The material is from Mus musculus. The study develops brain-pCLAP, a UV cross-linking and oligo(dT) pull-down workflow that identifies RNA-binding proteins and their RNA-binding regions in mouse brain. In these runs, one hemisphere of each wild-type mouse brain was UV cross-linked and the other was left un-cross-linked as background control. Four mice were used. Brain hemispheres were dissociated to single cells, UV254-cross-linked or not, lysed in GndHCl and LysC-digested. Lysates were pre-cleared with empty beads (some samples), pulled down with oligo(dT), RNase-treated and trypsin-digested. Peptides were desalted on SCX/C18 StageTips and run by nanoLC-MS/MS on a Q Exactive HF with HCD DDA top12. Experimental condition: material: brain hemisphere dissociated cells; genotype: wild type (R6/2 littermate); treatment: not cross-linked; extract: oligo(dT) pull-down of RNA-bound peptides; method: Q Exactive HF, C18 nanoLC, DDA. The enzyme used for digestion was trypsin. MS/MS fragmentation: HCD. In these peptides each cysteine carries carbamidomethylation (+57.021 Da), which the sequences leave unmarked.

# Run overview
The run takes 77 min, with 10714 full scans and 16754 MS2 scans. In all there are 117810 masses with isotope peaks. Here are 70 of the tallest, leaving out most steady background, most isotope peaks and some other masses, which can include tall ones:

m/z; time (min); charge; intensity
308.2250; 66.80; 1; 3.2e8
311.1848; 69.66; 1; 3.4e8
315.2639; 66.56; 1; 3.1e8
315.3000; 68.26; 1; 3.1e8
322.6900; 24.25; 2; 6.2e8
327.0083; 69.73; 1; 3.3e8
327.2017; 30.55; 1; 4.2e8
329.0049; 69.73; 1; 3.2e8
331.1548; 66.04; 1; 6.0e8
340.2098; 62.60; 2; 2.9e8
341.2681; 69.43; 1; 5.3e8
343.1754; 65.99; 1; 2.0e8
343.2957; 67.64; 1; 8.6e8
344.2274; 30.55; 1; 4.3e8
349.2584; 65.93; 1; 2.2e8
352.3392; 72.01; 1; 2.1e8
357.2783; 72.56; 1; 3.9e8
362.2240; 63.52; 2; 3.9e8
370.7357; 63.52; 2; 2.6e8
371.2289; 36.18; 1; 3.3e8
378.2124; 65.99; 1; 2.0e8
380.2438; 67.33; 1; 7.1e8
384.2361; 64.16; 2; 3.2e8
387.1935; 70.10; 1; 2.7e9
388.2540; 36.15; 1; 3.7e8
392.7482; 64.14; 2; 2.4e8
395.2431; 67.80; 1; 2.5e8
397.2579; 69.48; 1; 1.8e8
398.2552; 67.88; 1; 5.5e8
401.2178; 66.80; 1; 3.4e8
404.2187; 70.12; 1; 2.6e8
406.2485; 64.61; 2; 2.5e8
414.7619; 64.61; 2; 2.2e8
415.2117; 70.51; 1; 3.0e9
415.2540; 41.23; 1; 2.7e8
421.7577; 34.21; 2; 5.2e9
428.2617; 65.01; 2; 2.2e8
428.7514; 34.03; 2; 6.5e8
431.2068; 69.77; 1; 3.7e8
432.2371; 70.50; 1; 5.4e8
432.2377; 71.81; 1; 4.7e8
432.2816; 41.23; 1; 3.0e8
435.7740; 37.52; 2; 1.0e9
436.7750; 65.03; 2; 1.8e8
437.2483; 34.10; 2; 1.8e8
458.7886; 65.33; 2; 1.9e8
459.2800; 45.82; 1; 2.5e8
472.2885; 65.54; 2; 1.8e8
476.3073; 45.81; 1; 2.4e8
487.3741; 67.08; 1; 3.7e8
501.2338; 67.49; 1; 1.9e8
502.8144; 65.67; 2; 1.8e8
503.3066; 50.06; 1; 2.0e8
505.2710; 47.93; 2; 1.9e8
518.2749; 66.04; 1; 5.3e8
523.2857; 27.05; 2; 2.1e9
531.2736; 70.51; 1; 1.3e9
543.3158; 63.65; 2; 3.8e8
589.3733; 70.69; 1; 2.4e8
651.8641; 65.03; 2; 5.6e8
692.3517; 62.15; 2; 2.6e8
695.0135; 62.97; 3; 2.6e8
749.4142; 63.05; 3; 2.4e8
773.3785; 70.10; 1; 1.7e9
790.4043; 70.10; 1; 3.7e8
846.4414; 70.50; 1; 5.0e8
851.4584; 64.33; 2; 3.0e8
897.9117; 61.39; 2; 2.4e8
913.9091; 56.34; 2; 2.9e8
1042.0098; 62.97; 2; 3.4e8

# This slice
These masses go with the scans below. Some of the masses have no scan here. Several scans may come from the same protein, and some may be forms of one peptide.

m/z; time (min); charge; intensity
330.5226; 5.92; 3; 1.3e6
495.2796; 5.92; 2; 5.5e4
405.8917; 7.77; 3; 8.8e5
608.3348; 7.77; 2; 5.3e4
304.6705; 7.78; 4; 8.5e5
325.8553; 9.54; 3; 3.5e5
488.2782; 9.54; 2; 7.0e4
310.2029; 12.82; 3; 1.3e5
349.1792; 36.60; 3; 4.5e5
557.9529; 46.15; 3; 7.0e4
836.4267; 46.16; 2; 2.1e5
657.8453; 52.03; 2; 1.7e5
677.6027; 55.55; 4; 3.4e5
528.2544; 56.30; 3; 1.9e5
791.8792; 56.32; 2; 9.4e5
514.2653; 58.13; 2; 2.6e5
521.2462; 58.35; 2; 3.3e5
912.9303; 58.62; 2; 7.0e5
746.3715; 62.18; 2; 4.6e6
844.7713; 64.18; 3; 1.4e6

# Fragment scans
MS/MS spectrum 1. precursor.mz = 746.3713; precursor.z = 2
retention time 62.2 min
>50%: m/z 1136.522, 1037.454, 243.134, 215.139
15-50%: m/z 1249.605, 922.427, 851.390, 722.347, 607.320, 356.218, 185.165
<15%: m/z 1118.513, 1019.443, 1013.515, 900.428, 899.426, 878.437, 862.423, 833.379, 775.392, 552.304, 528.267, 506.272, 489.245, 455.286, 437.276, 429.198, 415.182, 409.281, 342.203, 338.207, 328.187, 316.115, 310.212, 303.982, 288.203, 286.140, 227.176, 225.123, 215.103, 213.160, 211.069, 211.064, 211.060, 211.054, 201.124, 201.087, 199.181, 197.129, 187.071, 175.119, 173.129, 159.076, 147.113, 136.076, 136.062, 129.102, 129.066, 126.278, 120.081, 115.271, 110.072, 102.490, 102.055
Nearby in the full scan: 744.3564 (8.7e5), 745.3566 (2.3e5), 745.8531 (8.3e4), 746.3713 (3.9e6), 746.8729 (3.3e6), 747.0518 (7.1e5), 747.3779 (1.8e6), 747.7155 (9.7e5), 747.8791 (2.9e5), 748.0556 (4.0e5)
First choice: ELIVDAEDTW[+31.9898]IR, good
Source protein: Tenascin-R (Tnr, Q8BYI9)
Annotation: 1037.454 = y_8 | 243.134 = b_2 | 1136.522 = y_9 | 215.139 = a_2 | 922.427 = y_7 | 607.320 = y_4 | 851.390 = y_6 | 356.218 = b_3 | 722.347 = y_5 | 1249.605 = y_10 | 185.165 = int(IV-CO) | 338.207 = b_3-H2O | 175.119 = y_1 | 225.123 = b_2-H2O | 489.245 = y_3-NH3 | 213.160 = int(IV) | 328.187 = int(IVD) | 288.203 = y_2 | 1019.443 = y_8-H2O | 215.103 = int(VD) | 506.272 = y_3 | 102.055 = a_1 | 833.379 = y_6-H2O | 1118.513 = y_9-H2O | 286.140 = int(VDA) | 199.181 = int(LI-CO) | 227.176 = int(LI) | 201.087 = int(AE) | 187.071 = int(DA) | 552.304 = b_5-H2O | 316.115 = int(DAE) | 415.182 = int(VDAE) | 159.076 = int(DA-CO) | 437.276 = b_4-H2O | 455.286 = b_4

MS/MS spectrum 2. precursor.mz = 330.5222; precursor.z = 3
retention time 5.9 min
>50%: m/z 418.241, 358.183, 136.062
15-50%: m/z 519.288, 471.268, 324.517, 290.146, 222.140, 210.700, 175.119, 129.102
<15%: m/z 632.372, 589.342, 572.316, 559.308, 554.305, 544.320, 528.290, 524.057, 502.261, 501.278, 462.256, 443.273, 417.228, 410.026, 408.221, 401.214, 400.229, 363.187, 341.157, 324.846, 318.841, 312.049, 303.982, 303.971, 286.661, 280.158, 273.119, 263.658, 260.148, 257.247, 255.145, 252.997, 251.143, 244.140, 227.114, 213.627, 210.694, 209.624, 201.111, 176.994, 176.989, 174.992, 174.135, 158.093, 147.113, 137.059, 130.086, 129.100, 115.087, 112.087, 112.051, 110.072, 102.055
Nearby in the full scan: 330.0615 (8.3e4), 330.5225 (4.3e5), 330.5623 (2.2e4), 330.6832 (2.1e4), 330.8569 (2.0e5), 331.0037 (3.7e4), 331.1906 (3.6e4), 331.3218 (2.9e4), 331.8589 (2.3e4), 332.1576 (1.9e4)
First choice: SRNLTKDR, firm
Source protein: Ribonuclease pancreatic (RNASE1, P61823, Bos taurus), a common contaminant
Annotation: 358.183 = b_3 | 418.241 = y_3 | 175.119 = y_1 | 290.146 = y_2 | 519.288 = y_4 | 471.268 = b_4 | 324.517 = parent-H2O³⁺ | 443.273 = a_4 | 244.140 = b_2 | 227.114 = b_2-NH3 | 201.111 = y_3-NH3²⁺ | 401.214 = y_3-NH3 | 260.148 = y_4²⁺ | 572.316 = b_5 | 286.661 = b_5²⁺ | 112.087 = Imm-R-NH3 | 324.846 = parent-NH3³⁺ | 273.119 = y_2-NH3 | 501.278 = y_4-H2O | 554.305 = b_5-H2O | 502.261 = y_4-NH3 | 158.093 = y_1-NH3 | 209.624 = y_3²⁺ | 341.157 = b_3-NH3 | 408.221 = b_7²⁺ | 251.143 = y_4-H2O²⁺ | 632.372 = y_5 | 400.229 = y_3-H2O | 544.320 = a_5

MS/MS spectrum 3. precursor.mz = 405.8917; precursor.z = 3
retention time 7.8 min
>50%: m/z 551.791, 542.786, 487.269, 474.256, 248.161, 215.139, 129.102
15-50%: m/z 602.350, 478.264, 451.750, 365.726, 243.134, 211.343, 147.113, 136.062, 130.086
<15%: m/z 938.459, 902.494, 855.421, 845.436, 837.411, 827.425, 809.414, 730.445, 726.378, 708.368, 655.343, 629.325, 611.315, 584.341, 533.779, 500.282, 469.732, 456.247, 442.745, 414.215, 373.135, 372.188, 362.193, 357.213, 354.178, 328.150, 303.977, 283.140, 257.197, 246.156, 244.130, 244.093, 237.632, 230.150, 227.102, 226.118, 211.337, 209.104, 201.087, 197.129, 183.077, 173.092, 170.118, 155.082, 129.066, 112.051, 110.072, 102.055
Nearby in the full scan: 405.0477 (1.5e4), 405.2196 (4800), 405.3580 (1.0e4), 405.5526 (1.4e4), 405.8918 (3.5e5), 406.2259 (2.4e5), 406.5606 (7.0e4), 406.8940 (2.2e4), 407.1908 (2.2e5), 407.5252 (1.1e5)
First choice: LEAGDKKPETK, firm
Source protein: NADH dehydrogenase [ubiquinone] iron-sulfur protein 3, mitochondrial (Ndufs3, Q9DCT2)
Annotation: 215.139 = a_2 | 487.269 = y_9²⁺ | 129.102 = y_1-H2O | 248.161 = y_2 | 551.791 = y_10²⁺ | 542.786 = y_10-H2O²⁺ | 474.256 = y_4 | 243.134 = b_2 | 147.113 = y_1 | 602.350 = y_5 | 365.726 = y_6²⁺ | 478.264 = y_9-H2O²⁺ | 451.750 = y_8²⁺ | 130.086 = y_1-NH3 | 230.150 = y_2-H2O | 902.494 = y_8 | 102.055 = Imm-E | 584.341 = y_5-H2O | 173.092 = int(EA-CO) | 244.130 = int(DK) | 730.445 = y_6 | 227.102 = int(PE) | 257.197 = int(KK) | 372.188 = int(AGDK) | 357.213 = y_6-NH3²⁺ | 129.066 = int(AG) | 201.087 = int(EA) | 456.247 = y_4-H2O | 183.077 = int(EA-H2O) | 237.632 = y_4²⁺ | 442.745 = y_8-H2O²⁺ | 244.093 = int(AGD) | 373.135 = int(EAGD) | 328.150 = int(PET)

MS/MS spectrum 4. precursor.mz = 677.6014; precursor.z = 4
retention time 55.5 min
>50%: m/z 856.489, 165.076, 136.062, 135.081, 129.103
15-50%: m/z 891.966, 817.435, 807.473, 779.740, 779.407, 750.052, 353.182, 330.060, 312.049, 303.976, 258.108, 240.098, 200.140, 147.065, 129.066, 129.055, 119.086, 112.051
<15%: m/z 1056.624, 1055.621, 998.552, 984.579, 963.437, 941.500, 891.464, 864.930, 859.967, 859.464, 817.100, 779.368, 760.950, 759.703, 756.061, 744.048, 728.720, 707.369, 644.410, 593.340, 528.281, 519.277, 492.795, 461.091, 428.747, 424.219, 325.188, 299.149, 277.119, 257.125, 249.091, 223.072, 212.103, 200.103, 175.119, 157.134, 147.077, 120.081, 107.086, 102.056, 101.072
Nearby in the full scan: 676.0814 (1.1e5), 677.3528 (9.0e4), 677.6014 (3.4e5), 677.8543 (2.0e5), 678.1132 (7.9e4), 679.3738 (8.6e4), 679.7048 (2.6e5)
First choice: EQLAQQQVHVEM[+15.9949]DVAKPDLTAALR at M+1, tentative; EQLAQ[+0.9840]QQVHVEM[+15.9949]DVAKPDLTAALR, speculative; EQLAQQ[+0.9840]QVHVEM[+15.9949]DVAKPDLTAALR, speculative; EQLAQQQ[+0.9840]VHVEM[+15.9949]DVAKPDLTAALR, speculative
Source protein: Glial fibrillary acidic protein (Gfap, P03995)
Annotation for the leading candidate: 856.489 = y_8 | 240.098 = b_2-H2O | 353.182 = b_3-H2O | 779.740 = y_21³⁺+i | 817.435 = y_22³⁺+i | 258.108 = b_2 | 891.966 = y_16²⁺+i | 779.407 = y_21³⁺ | 644.410 = y_6 | 984.579 = y_9 | 175.119 = y_1 | 101.072 = Imm-Q | 428.747 = y_8²⁺ | 492.795 = y_9²⁺ | 891.464 = y_16²⁺ | 759.703 = b_20³⁺ | 102.056 = a_1 | 1056.624 = y_10+i | 859.967 = y_16-CH4SO²⁺+i | 424.219 = b_4-H2O | 1055.621 = y_10 | 817.100 = y_22³⁺ | 859.464 = y_16-CH4SO²⁺

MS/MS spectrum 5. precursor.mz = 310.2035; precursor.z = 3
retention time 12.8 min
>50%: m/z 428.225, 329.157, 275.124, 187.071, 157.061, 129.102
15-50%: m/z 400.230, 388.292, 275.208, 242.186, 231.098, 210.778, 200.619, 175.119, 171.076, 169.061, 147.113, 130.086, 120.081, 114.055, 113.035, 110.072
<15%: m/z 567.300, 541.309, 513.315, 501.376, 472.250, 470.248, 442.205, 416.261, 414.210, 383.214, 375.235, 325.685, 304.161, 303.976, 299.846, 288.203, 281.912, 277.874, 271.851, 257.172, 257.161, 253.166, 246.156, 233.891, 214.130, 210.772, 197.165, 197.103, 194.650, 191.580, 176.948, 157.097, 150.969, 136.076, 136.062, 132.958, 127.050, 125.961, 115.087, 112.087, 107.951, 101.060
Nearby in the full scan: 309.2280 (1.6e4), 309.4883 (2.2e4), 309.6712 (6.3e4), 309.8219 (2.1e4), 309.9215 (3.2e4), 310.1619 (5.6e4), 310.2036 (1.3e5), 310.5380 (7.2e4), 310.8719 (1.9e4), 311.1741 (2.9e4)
First choice: GRDVILKK, firm
Source protein: Neural cell adhesion molecule 1 (Ncam1, P13595)
Annotation: 129.102 = y_1-H2O | 428.225 = b_4 | 329.157 = b_3 | 388.292 = y_3 | 147.113 = y_1 | 400.230 = a_4 | 275.208 = y_2 | 130.086 = y_1-NH3 | 541.309 = b_5 | 197.103 = b_2-NH3 | 501.376 = y_4 | 513.315 = a_5 | 214.130 = b_2 | 194.650 = y_3²⁺ | 112.087 = Imm-R-NH3

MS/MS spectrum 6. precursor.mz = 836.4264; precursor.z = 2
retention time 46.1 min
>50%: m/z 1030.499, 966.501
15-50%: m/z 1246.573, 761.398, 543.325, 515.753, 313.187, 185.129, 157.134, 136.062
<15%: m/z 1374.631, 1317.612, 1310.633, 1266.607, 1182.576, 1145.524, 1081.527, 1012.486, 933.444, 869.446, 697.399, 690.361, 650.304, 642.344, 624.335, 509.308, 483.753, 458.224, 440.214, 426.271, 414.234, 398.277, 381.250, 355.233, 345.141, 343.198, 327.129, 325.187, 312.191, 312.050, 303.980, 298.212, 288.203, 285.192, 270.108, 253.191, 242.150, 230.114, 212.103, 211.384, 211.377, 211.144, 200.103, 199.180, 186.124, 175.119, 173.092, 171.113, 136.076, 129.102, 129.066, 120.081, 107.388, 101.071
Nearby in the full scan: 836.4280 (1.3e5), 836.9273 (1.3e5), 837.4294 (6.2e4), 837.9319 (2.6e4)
First choice: ALIGATDPGDAM[+15.9949]PGTIR, firm
Source protein: Nucleoside diphosphate kinase 3 (Nme3, Q9WV85)
Annotation: 1030.499 = y_10 | 966.501 = y_10-CH4SO | 185.129 = b_2 | 543.325 = y_5 | 515.753 = y_10²⁺ | 157.134 = a_2 | 761.398 = y_7 | 1246.573 = y_12 | 1145.524 = y_11 | 458.224 = y_9-H2O²⁺ | 242.150 = int(IGA) | 697.399 = y_7-CH4SO | 1374.631 = y_14 | 398.277 = a_5 | 426.271 = b_5 | 1310.633 = y_14-CH4SO | 1182.576 = y_12-CH4SO | 355.233 = b_4 | 175.119 = y_1 | 171.113 = int(IG) | 345.141 = int(GATD) | 1081.527 = y_11-CH4SO | 129.066 = int(GA) | 270.108 = int(DPG) | 933.444 = y_9 | 298.212 = b_3 | 509.308 = b_6-H2O | 690.361 = y_6 | 624.335 = b_7-H2O | 1012.486 = y_10-H2O | 642.344 = b_7 | 212.103 = int(GAT-H2O) | 483.753 = y_10-CH4SO²⁺ | 343.198 = int(IGAT) | 288.203 = y_2 | 230.114 = int(GAT) | 1317.612 = y_13 | 650.304 = y_13-H2O²⁺ | 869.446 = y_9-CH4SO | 101.071 = int(GA-CO) | 173.092 = int(AT)

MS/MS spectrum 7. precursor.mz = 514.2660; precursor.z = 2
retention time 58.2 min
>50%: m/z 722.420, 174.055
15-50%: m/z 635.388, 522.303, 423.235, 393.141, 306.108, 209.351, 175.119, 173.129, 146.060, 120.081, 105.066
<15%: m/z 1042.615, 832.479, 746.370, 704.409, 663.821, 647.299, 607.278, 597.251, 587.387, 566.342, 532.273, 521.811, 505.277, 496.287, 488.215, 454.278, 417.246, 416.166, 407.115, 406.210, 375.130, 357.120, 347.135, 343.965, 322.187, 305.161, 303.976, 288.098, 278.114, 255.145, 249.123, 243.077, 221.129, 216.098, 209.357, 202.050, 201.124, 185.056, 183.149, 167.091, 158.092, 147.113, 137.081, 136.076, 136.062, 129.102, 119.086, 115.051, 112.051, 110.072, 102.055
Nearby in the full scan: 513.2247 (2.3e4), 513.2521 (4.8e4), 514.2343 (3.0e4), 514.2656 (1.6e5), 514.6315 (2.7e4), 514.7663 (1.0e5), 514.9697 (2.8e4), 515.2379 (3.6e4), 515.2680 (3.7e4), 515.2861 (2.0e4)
First choice: SW[+31.9898]SLVTFR, good
Source protein: Plectin (Plec, Q9QXS1)
Annotation: 722.420 = y_6 | 423.235 = y_3 | 522.303 = y_4 | 635.388 = y_5 | 306.108 = b_2 | 175.119 = y_1 | 173.129 = int(SL-CO) | 393.141 = b_3 | 120.081 = Imm-F | 375.130 = b_3-H2O | 201.124 = int(SL) | 278.114 = a_2 | 322.187 = y_2 | 305.161 = y_2-NH3 | 406.210 = y_3-NH3 | 704.409 = y_6-H2O | 158.092 = y_1-NH3 | 488.215 = b_4-H2O | 249.123 = int(TF) | 288.098 = b_2-H2O | 221.129 = int(TF-CO) | 505.277 = y_4-NH3

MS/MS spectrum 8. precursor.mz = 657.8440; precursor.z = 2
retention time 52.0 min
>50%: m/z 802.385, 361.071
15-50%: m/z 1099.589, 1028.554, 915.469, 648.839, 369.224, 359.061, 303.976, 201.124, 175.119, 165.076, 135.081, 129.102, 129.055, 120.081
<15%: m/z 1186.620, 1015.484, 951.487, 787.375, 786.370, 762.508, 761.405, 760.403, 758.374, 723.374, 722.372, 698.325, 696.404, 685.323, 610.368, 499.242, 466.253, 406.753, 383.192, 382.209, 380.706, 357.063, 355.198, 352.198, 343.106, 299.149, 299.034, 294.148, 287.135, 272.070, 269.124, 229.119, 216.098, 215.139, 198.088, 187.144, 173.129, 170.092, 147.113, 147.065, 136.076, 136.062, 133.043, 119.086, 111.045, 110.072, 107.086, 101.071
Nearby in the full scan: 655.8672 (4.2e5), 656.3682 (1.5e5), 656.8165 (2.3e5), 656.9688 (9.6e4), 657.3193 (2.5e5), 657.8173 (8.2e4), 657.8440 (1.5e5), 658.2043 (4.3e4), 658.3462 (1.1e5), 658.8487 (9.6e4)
First choice: QSALISW[+31.9898]QPPR, good
Source protein: Tenascin-R (Tnr, Q8BYI9)
Annotation: 802.385 = y_6 | 915.469 = y_7 | 369.224 = y_3 | 1099.589 = y_9 | 648.839 = parent-H2O²⁺ | 1028.554 = y_8 | 175.119 = y_1 | 287.135 = b_3 | 269.124 = b_3-H2O | 216.098 = b_2 | 383.192 = b_4-NH3 | 198.088 = b_2-H2O | 101.071 = a_1 | 382.209 = b_4-H2O | 352.198 = y_3-NH3 | 1186.620 = y_10 | 698.325 = y_5-NH3

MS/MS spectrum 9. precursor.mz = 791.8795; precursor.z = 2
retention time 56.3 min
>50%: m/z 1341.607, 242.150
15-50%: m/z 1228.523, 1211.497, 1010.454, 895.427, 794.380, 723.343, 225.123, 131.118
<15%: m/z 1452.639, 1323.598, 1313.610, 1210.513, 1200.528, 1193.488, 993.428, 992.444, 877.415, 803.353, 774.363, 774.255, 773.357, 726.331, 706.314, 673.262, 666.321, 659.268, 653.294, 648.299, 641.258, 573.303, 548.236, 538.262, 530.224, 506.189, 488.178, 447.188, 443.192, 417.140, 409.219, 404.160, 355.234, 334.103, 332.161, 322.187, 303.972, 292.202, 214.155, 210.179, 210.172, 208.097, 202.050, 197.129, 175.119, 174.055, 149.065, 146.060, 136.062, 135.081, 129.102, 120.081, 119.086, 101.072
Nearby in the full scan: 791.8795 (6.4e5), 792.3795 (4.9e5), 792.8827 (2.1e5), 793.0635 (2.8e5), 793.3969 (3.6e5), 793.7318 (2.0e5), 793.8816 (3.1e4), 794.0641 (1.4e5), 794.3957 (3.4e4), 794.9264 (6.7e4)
First choice: LQIW[+31.9898]DTAGQESFR, good
Source protein: Ras-related protein Rab-2A (Rab2a, P53994) (or a close relative)
Annotation: 242.150 = b_2 | 1341.607 = y_11 | 1228.523 = y_10 | 895.427 = y_8 | 723.343 = y_6 | 1010.454 = y_9 | 794.380 = y_7 | 225.123 = b_2-NH3 | 1211.497 = y_10-NH3 | 409.219 = y_3 | 726.331 = y_12-H2O²⁺ | 538.262 = y_4 | 214.155 = a_2 | 175.119 = y_1 | 1452.639 = y_12-NH3 | 355.234 = b_3 | 666.321 = y_5 | 447.188 = int(IW[+31.9898]D) | 332.161 = int(IW[+31.9898]) | 322.187 = y_2 | 992.444 = y_9-H2O | 1323.598 = y_11-H2O | 334.103 = int(W[+31.9898]D) | 706.314 = y_6-NH3 | 1210.513 = y_10-H2O | 877.415 = y_8-H2O | 573.303 = b_4 | 993.428 = y_9-NH3 | 548.236 = int(IW[+31.9898]DT) | 101.072 = Imm-Q | 120.081 = Imm-F | 506.189 = int(W[+31.9898]DTA)

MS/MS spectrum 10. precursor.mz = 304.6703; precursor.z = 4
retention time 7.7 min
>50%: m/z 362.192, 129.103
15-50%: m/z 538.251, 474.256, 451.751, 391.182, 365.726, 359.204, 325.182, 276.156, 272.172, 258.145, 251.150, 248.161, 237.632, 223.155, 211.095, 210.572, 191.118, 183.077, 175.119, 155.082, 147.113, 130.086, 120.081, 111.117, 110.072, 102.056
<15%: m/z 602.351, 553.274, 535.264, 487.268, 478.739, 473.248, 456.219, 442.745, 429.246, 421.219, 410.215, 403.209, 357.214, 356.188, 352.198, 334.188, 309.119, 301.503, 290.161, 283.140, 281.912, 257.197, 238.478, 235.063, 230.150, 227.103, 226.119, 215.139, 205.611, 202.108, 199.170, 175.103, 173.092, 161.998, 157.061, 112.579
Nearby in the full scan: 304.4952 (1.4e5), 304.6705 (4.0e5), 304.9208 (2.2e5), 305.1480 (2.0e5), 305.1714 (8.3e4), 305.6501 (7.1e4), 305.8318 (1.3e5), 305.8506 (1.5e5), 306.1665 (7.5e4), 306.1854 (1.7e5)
The same neutral mass as scan 3, at another charge and at about the same time. Recurring here: scan 3's y_1, y_2, y_4, y_4²⁺, y_5, y_6²⁺, y_8²⁺ and y_9²⁺.
First choice: LEAGDKKPETK, firm
Source protein: NADH dehydrogenase [ubiquinone] iron-sulfur protein 3, mitochondrial (Ndufs3, Q9DCT2)
Annotation: 129.103 = y_1-H2O | 474.256 = y_4 | 248.161 = y_2 | 451.751 = y_8²⁺ | 147.113 = y_1 | 365.726 = y_6²⁺ | 237.632 = y_4²⁺ | 325.182 = y_9³⁺ | 130.086 = y_1-NH3 | 102.056 = Imm-E | 215.139 = a_2 | 301.503 = y_8³⁺ | 602.351 = y_5 | 429.246 = int(GDKK) | 487.268 = y_9²⁺ | 442.745 = y_8-H2O²⁺ | 230.150 = y_2-H2O | 357.214 = y_6-NH3²⁺

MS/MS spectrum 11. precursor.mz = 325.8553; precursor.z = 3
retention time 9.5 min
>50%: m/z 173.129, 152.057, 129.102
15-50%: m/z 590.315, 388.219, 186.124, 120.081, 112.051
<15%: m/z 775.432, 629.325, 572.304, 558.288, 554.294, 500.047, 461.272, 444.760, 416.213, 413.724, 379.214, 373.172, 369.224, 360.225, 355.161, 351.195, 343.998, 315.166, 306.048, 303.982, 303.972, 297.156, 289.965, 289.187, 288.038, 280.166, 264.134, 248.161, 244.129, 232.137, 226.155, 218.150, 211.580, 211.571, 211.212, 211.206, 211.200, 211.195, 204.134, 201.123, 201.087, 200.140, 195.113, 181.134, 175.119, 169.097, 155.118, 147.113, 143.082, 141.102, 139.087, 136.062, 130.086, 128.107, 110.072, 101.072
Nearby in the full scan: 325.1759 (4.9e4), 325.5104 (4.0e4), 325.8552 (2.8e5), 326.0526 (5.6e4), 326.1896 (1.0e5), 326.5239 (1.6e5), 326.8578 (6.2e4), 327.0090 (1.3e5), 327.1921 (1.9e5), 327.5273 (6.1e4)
First choice: SLGKETAAAK, firm
Source protein: Ribonuclease pancreatic (RNASE1, P61823, Bos taurus), a common contaminant
Annotation: 173.129 = a_2 | 129.102 = y_1-H2O | 590.315 = y_6 | 388.219 = y_8²⁺ | 186.124 = int(GK) | 147.113 = y_1 | 130.086 = y_1-NH3 | 218.150 = y_2 | 572.304 = y_6-H2O | 461.272 = y_5 | 289.187 = y_3 | 201.123 = b_2 | 360.225 = y_4 | 315.166 = int(GKE) | 379.214 = y_8-H2O²⁺ | 444.760 = y_9²⁺ | 775.432 = y_8 | 297.156 = int(GKE-H2O) | 373.172 = int(ETAA) | 200.140 = y_2-H2O | 416.213 = int(GKET) | 351.195 = y_7-NH3²⁺ | 244.129 = int(TAA) | 143.082 = int(AA)

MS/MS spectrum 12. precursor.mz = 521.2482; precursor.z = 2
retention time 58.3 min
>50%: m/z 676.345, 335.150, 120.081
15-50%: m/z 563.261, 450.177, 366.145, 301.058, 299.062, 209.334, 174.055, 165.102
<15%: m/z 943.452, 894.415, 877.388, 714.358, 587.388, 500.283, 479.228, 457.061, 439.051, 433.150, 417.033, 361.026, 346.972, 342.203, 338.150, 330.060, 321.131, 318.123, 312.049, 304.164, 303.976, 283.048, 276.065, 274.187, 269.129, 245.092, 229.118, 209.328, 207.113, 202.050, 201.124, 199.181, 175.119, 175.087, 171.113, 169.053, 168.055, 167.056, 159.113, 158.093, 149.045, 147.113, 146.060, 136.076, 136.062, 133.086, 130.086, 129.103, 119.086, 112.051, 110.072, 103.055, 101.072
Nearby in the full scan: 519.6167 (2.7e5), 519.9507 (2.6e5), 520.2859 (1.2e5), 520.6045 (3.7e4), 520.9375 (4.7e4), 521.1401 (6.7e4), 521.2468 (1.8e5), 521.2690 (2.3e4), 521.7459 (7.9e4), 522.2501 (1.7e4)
First choice: FW[+31.9898]LIDCR, good
Source protein: Ankyrin-2 (Ank2, Q8C8R3)
Annotation: 120.081 = Imm-F | 335.150 = y_2 | 676.345 = y_5 | 563.261 = y_4 | 366.145 = b_2 | 450.177 = y_3 | 175.119 = y_1 | 894.415 = y_6 | 877.388 = y_6-NH3 | 479.228 = b_3 | 433.150 = y_3-NH3 | 338.150 = a_2 | 318.123 = y_2-NH3 | 201.124 = int(ID-CO) | 342.203 = int(LID) | 276.065 = int(DC) | 229.118 = int(ID) | 158.093 = y_1-NH3

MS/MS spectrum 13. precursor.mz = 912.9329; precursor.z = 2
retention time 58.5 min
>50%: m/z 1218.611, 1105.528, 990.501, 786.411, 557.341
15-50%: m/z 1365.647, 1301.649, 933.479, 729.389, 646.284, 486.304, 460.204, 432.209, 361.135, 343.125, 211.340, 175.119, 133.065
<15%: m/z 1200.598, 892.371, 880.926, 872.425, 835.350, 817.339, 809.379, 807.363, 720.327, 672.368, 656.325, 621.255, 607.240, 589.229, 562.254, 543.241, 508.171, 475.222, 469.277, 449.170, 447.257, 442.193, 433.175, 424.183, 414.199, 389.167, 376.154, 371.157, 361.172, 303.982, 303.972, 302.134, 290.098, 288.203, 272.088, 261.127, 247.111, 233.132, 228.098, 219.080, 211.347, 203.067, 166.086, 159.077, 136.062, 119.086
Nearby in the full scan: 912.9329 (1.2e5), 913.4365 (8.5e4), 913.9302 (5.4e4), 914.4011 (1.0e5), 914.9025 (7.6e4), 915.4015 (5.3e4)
First choice: ASSDVM[+15.9949]LN[+0.9840]GFGGDAPTLR, firm
Source protein: Ankyrin-2 (Ank2, Q8C8R3)
Annotation: 990.501 = y_10 | 557.341 = y_5 | 1105.528 = y_11 | 786.411 = y_8 | 1218.611 = y_12 | 486.304 = y_4 | 361.135 = b_4 | 1301.649 = y_13-CH4SO | 1365.647 = y_13 | 933.479 = y_9 | 175.119 = y_1 | 460.204 = b_5 | 729.389 = y_7 | 432.209 = a_5 | 343.125 = b_4-H2O | 607.240 = b_6 | 159.077 = b_2 | 880.926 = parent-CH4SO²⁺ | 442.193 = b_5-H2O | 376.154 = int(M[+15.9949]LN[+0.9840]) | 589.229 = b_6-H2O | 543.241 = b_6-CH4SO | 261.127 = int(M[+15.9949]L) | 247.111 = int(VM[+15.9949]) | 233.132 = int(M[+15.9949]L-CO) | 288.203 = y_2 | 449.170 = int(SDVM[+15.9949]) | 302.134 = int(SDV) | 290.098 = int(SSD) | 228.098 = b_3-H2O | 656.325 = b_7-CH4SO | 720.327 = b_7 | 672.368 = y_6 | 835.350 = b_8 | 469.277 = y_4-NH3 | 272.088 = int(SSD-H2O) | 1200.598 = y_12-H2O | 892.371 = b_9 | 817.339 = b_8-H2O | 389.167 = int(SSDV) | 433.175 = int(M[+15.9949]LN[+0.9840]G) | 203.067 = int(SD) | 475.222 = int(DVM[+15.9949]L)

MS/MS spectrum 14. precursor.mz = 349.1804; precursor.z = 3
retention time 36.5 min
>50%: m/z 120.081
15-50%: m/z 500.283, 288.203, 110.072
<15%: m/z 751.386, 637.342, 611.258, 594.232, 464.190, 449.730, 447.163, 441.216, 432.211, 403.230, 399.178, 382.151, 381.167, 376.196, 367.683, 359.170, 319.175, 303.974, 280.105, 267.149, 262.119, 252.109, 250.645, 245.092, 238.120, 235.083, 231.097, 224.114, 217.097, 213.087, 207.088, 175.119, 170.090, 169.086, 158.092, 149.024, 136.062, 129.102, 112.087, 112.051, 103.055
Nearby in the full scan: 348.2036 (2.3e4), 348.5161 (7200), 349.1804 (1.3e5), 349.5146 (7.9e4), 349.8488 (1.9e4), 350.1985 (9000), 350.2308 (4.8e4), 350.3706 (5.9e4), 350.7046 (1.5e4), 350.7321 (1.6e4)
First choice: FFNHPDLR, firm
Source protein: NADH dehydrogenase [ubiquinone] iron-sulfur protein 3, mitochondrial (Ndufs3, Q9DCT2)
Annotation: 120.081 = Imm-F | 288.203 = y_2 | 500.283 = y_4 | 110.072 = Imm-H | 175.119 = y_1 | 252.109 = int(NH) | 319.175 = y_5²⁺ | 637.342 = y_5 | 399.178 = int(FNH) | 403.230 = y_3 | 267.149 = a_2 | 250.645 = y_4²⁺ | 376.196 = y_6²⁺ | 441.216 = y_7-NH3²⁺ | 224.114 = int(NH-CO) | 449.730 = y_7²⁺ | 367.683 = y_6-NH3²⁺ | 262.119 = int(FN) | 751.386 = y_6 | 112.087 = Imm-R-NH3 | 464.190 = int(NHPD) | 158.092 = y_1-NH3 | 213.087 = int(PD)

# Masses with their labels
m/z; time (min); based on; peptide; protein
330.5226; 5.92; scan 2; SRNLTKDR; RNASE1 of Bos taurus, a contaminant
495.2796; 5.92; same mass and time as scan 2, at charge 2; SRNLTKDR; RNASE1 of Bos taurus, a contaminant
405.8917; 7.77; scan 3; LEAGDKKPETK; Ndufs3
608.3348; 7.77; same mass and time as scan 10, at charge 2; LEAGDKKPETK; Ndufs3
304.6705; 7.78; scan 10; LEAGDKKPETK; Ndufs3
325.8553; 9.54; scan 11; SLGKETAAAK; RNASE1 of Bos taurus, a contaminant
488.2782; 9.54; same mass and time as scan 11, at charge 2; SLGKETAAAK; RNASE1 of Bos taurus, a contaminant
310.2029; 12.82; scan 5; GRDVILKK; Ncam1
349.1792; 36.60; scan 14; FFNHPDLR; Ndufs3
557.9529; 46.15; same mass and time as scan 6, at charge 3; ALIGATDPGDAM[+15.9949]PGTIR; Nme3
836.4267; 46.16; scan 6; ALIGATDPGDAM[+15.9949]PGTIR; Nme3
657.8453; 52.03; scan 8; QSALISW[+31.9898]QPPR; Tnr
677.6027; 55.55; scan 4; EQLAQQQVHVEM[+15.9949]DVAKPDLTAALR at M+1 (modification uncertain); Gfap
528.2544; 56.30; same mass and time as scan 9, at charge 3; LQIW[+31.9898]DTAGQESFR; Rab2a (or a close relative)
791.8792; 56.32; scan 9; LQIW[+31.9898]DTAGQESFR; Rab2a (or a close relative)
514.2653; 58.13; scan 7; SW[+31.9898]SLVTFR; Plec
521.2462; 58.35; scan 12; FW[+31.9898]LIDCR; Ank2
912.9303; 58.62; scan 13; ASSDVM[+15.9949]LN[+0.9840]GFGGDAPTLR; Ank2
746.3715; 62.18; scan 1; ELIVDAEDTW[+31.9898]IR; Tnr
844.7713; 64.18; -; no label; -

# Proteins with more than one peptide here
- Scans 1 and 8: 2 peptides of Tenascin-R (Tnr, Q8BYI9). These scans cover residues 1055-1065 and 1084-1095 of its 1358 residues.
- Scans 2 and 11: 2 peptides of Ribonuclease pancreatic (RNASE1, P61823, Bos taurus), a common contaminant. These scans cover residues 24-33 and 58-65 of its 150 residues.
- Scans 3, 10 and 14: 2 peptides of NADH dehydrogenase [ubiquinone] iron-sulfur protein 3, mitochondrial (Ndufs3, Q9DCT2). These scans cover residues 177-184 and 253-263 of its 263 residues.
- Scans 12 and 13: 2 peptides of Ankyrin-2 (Ank2, Q8C8R3). These scans cover residues 1209-1226 and 1266-1272 of its 3898 residues.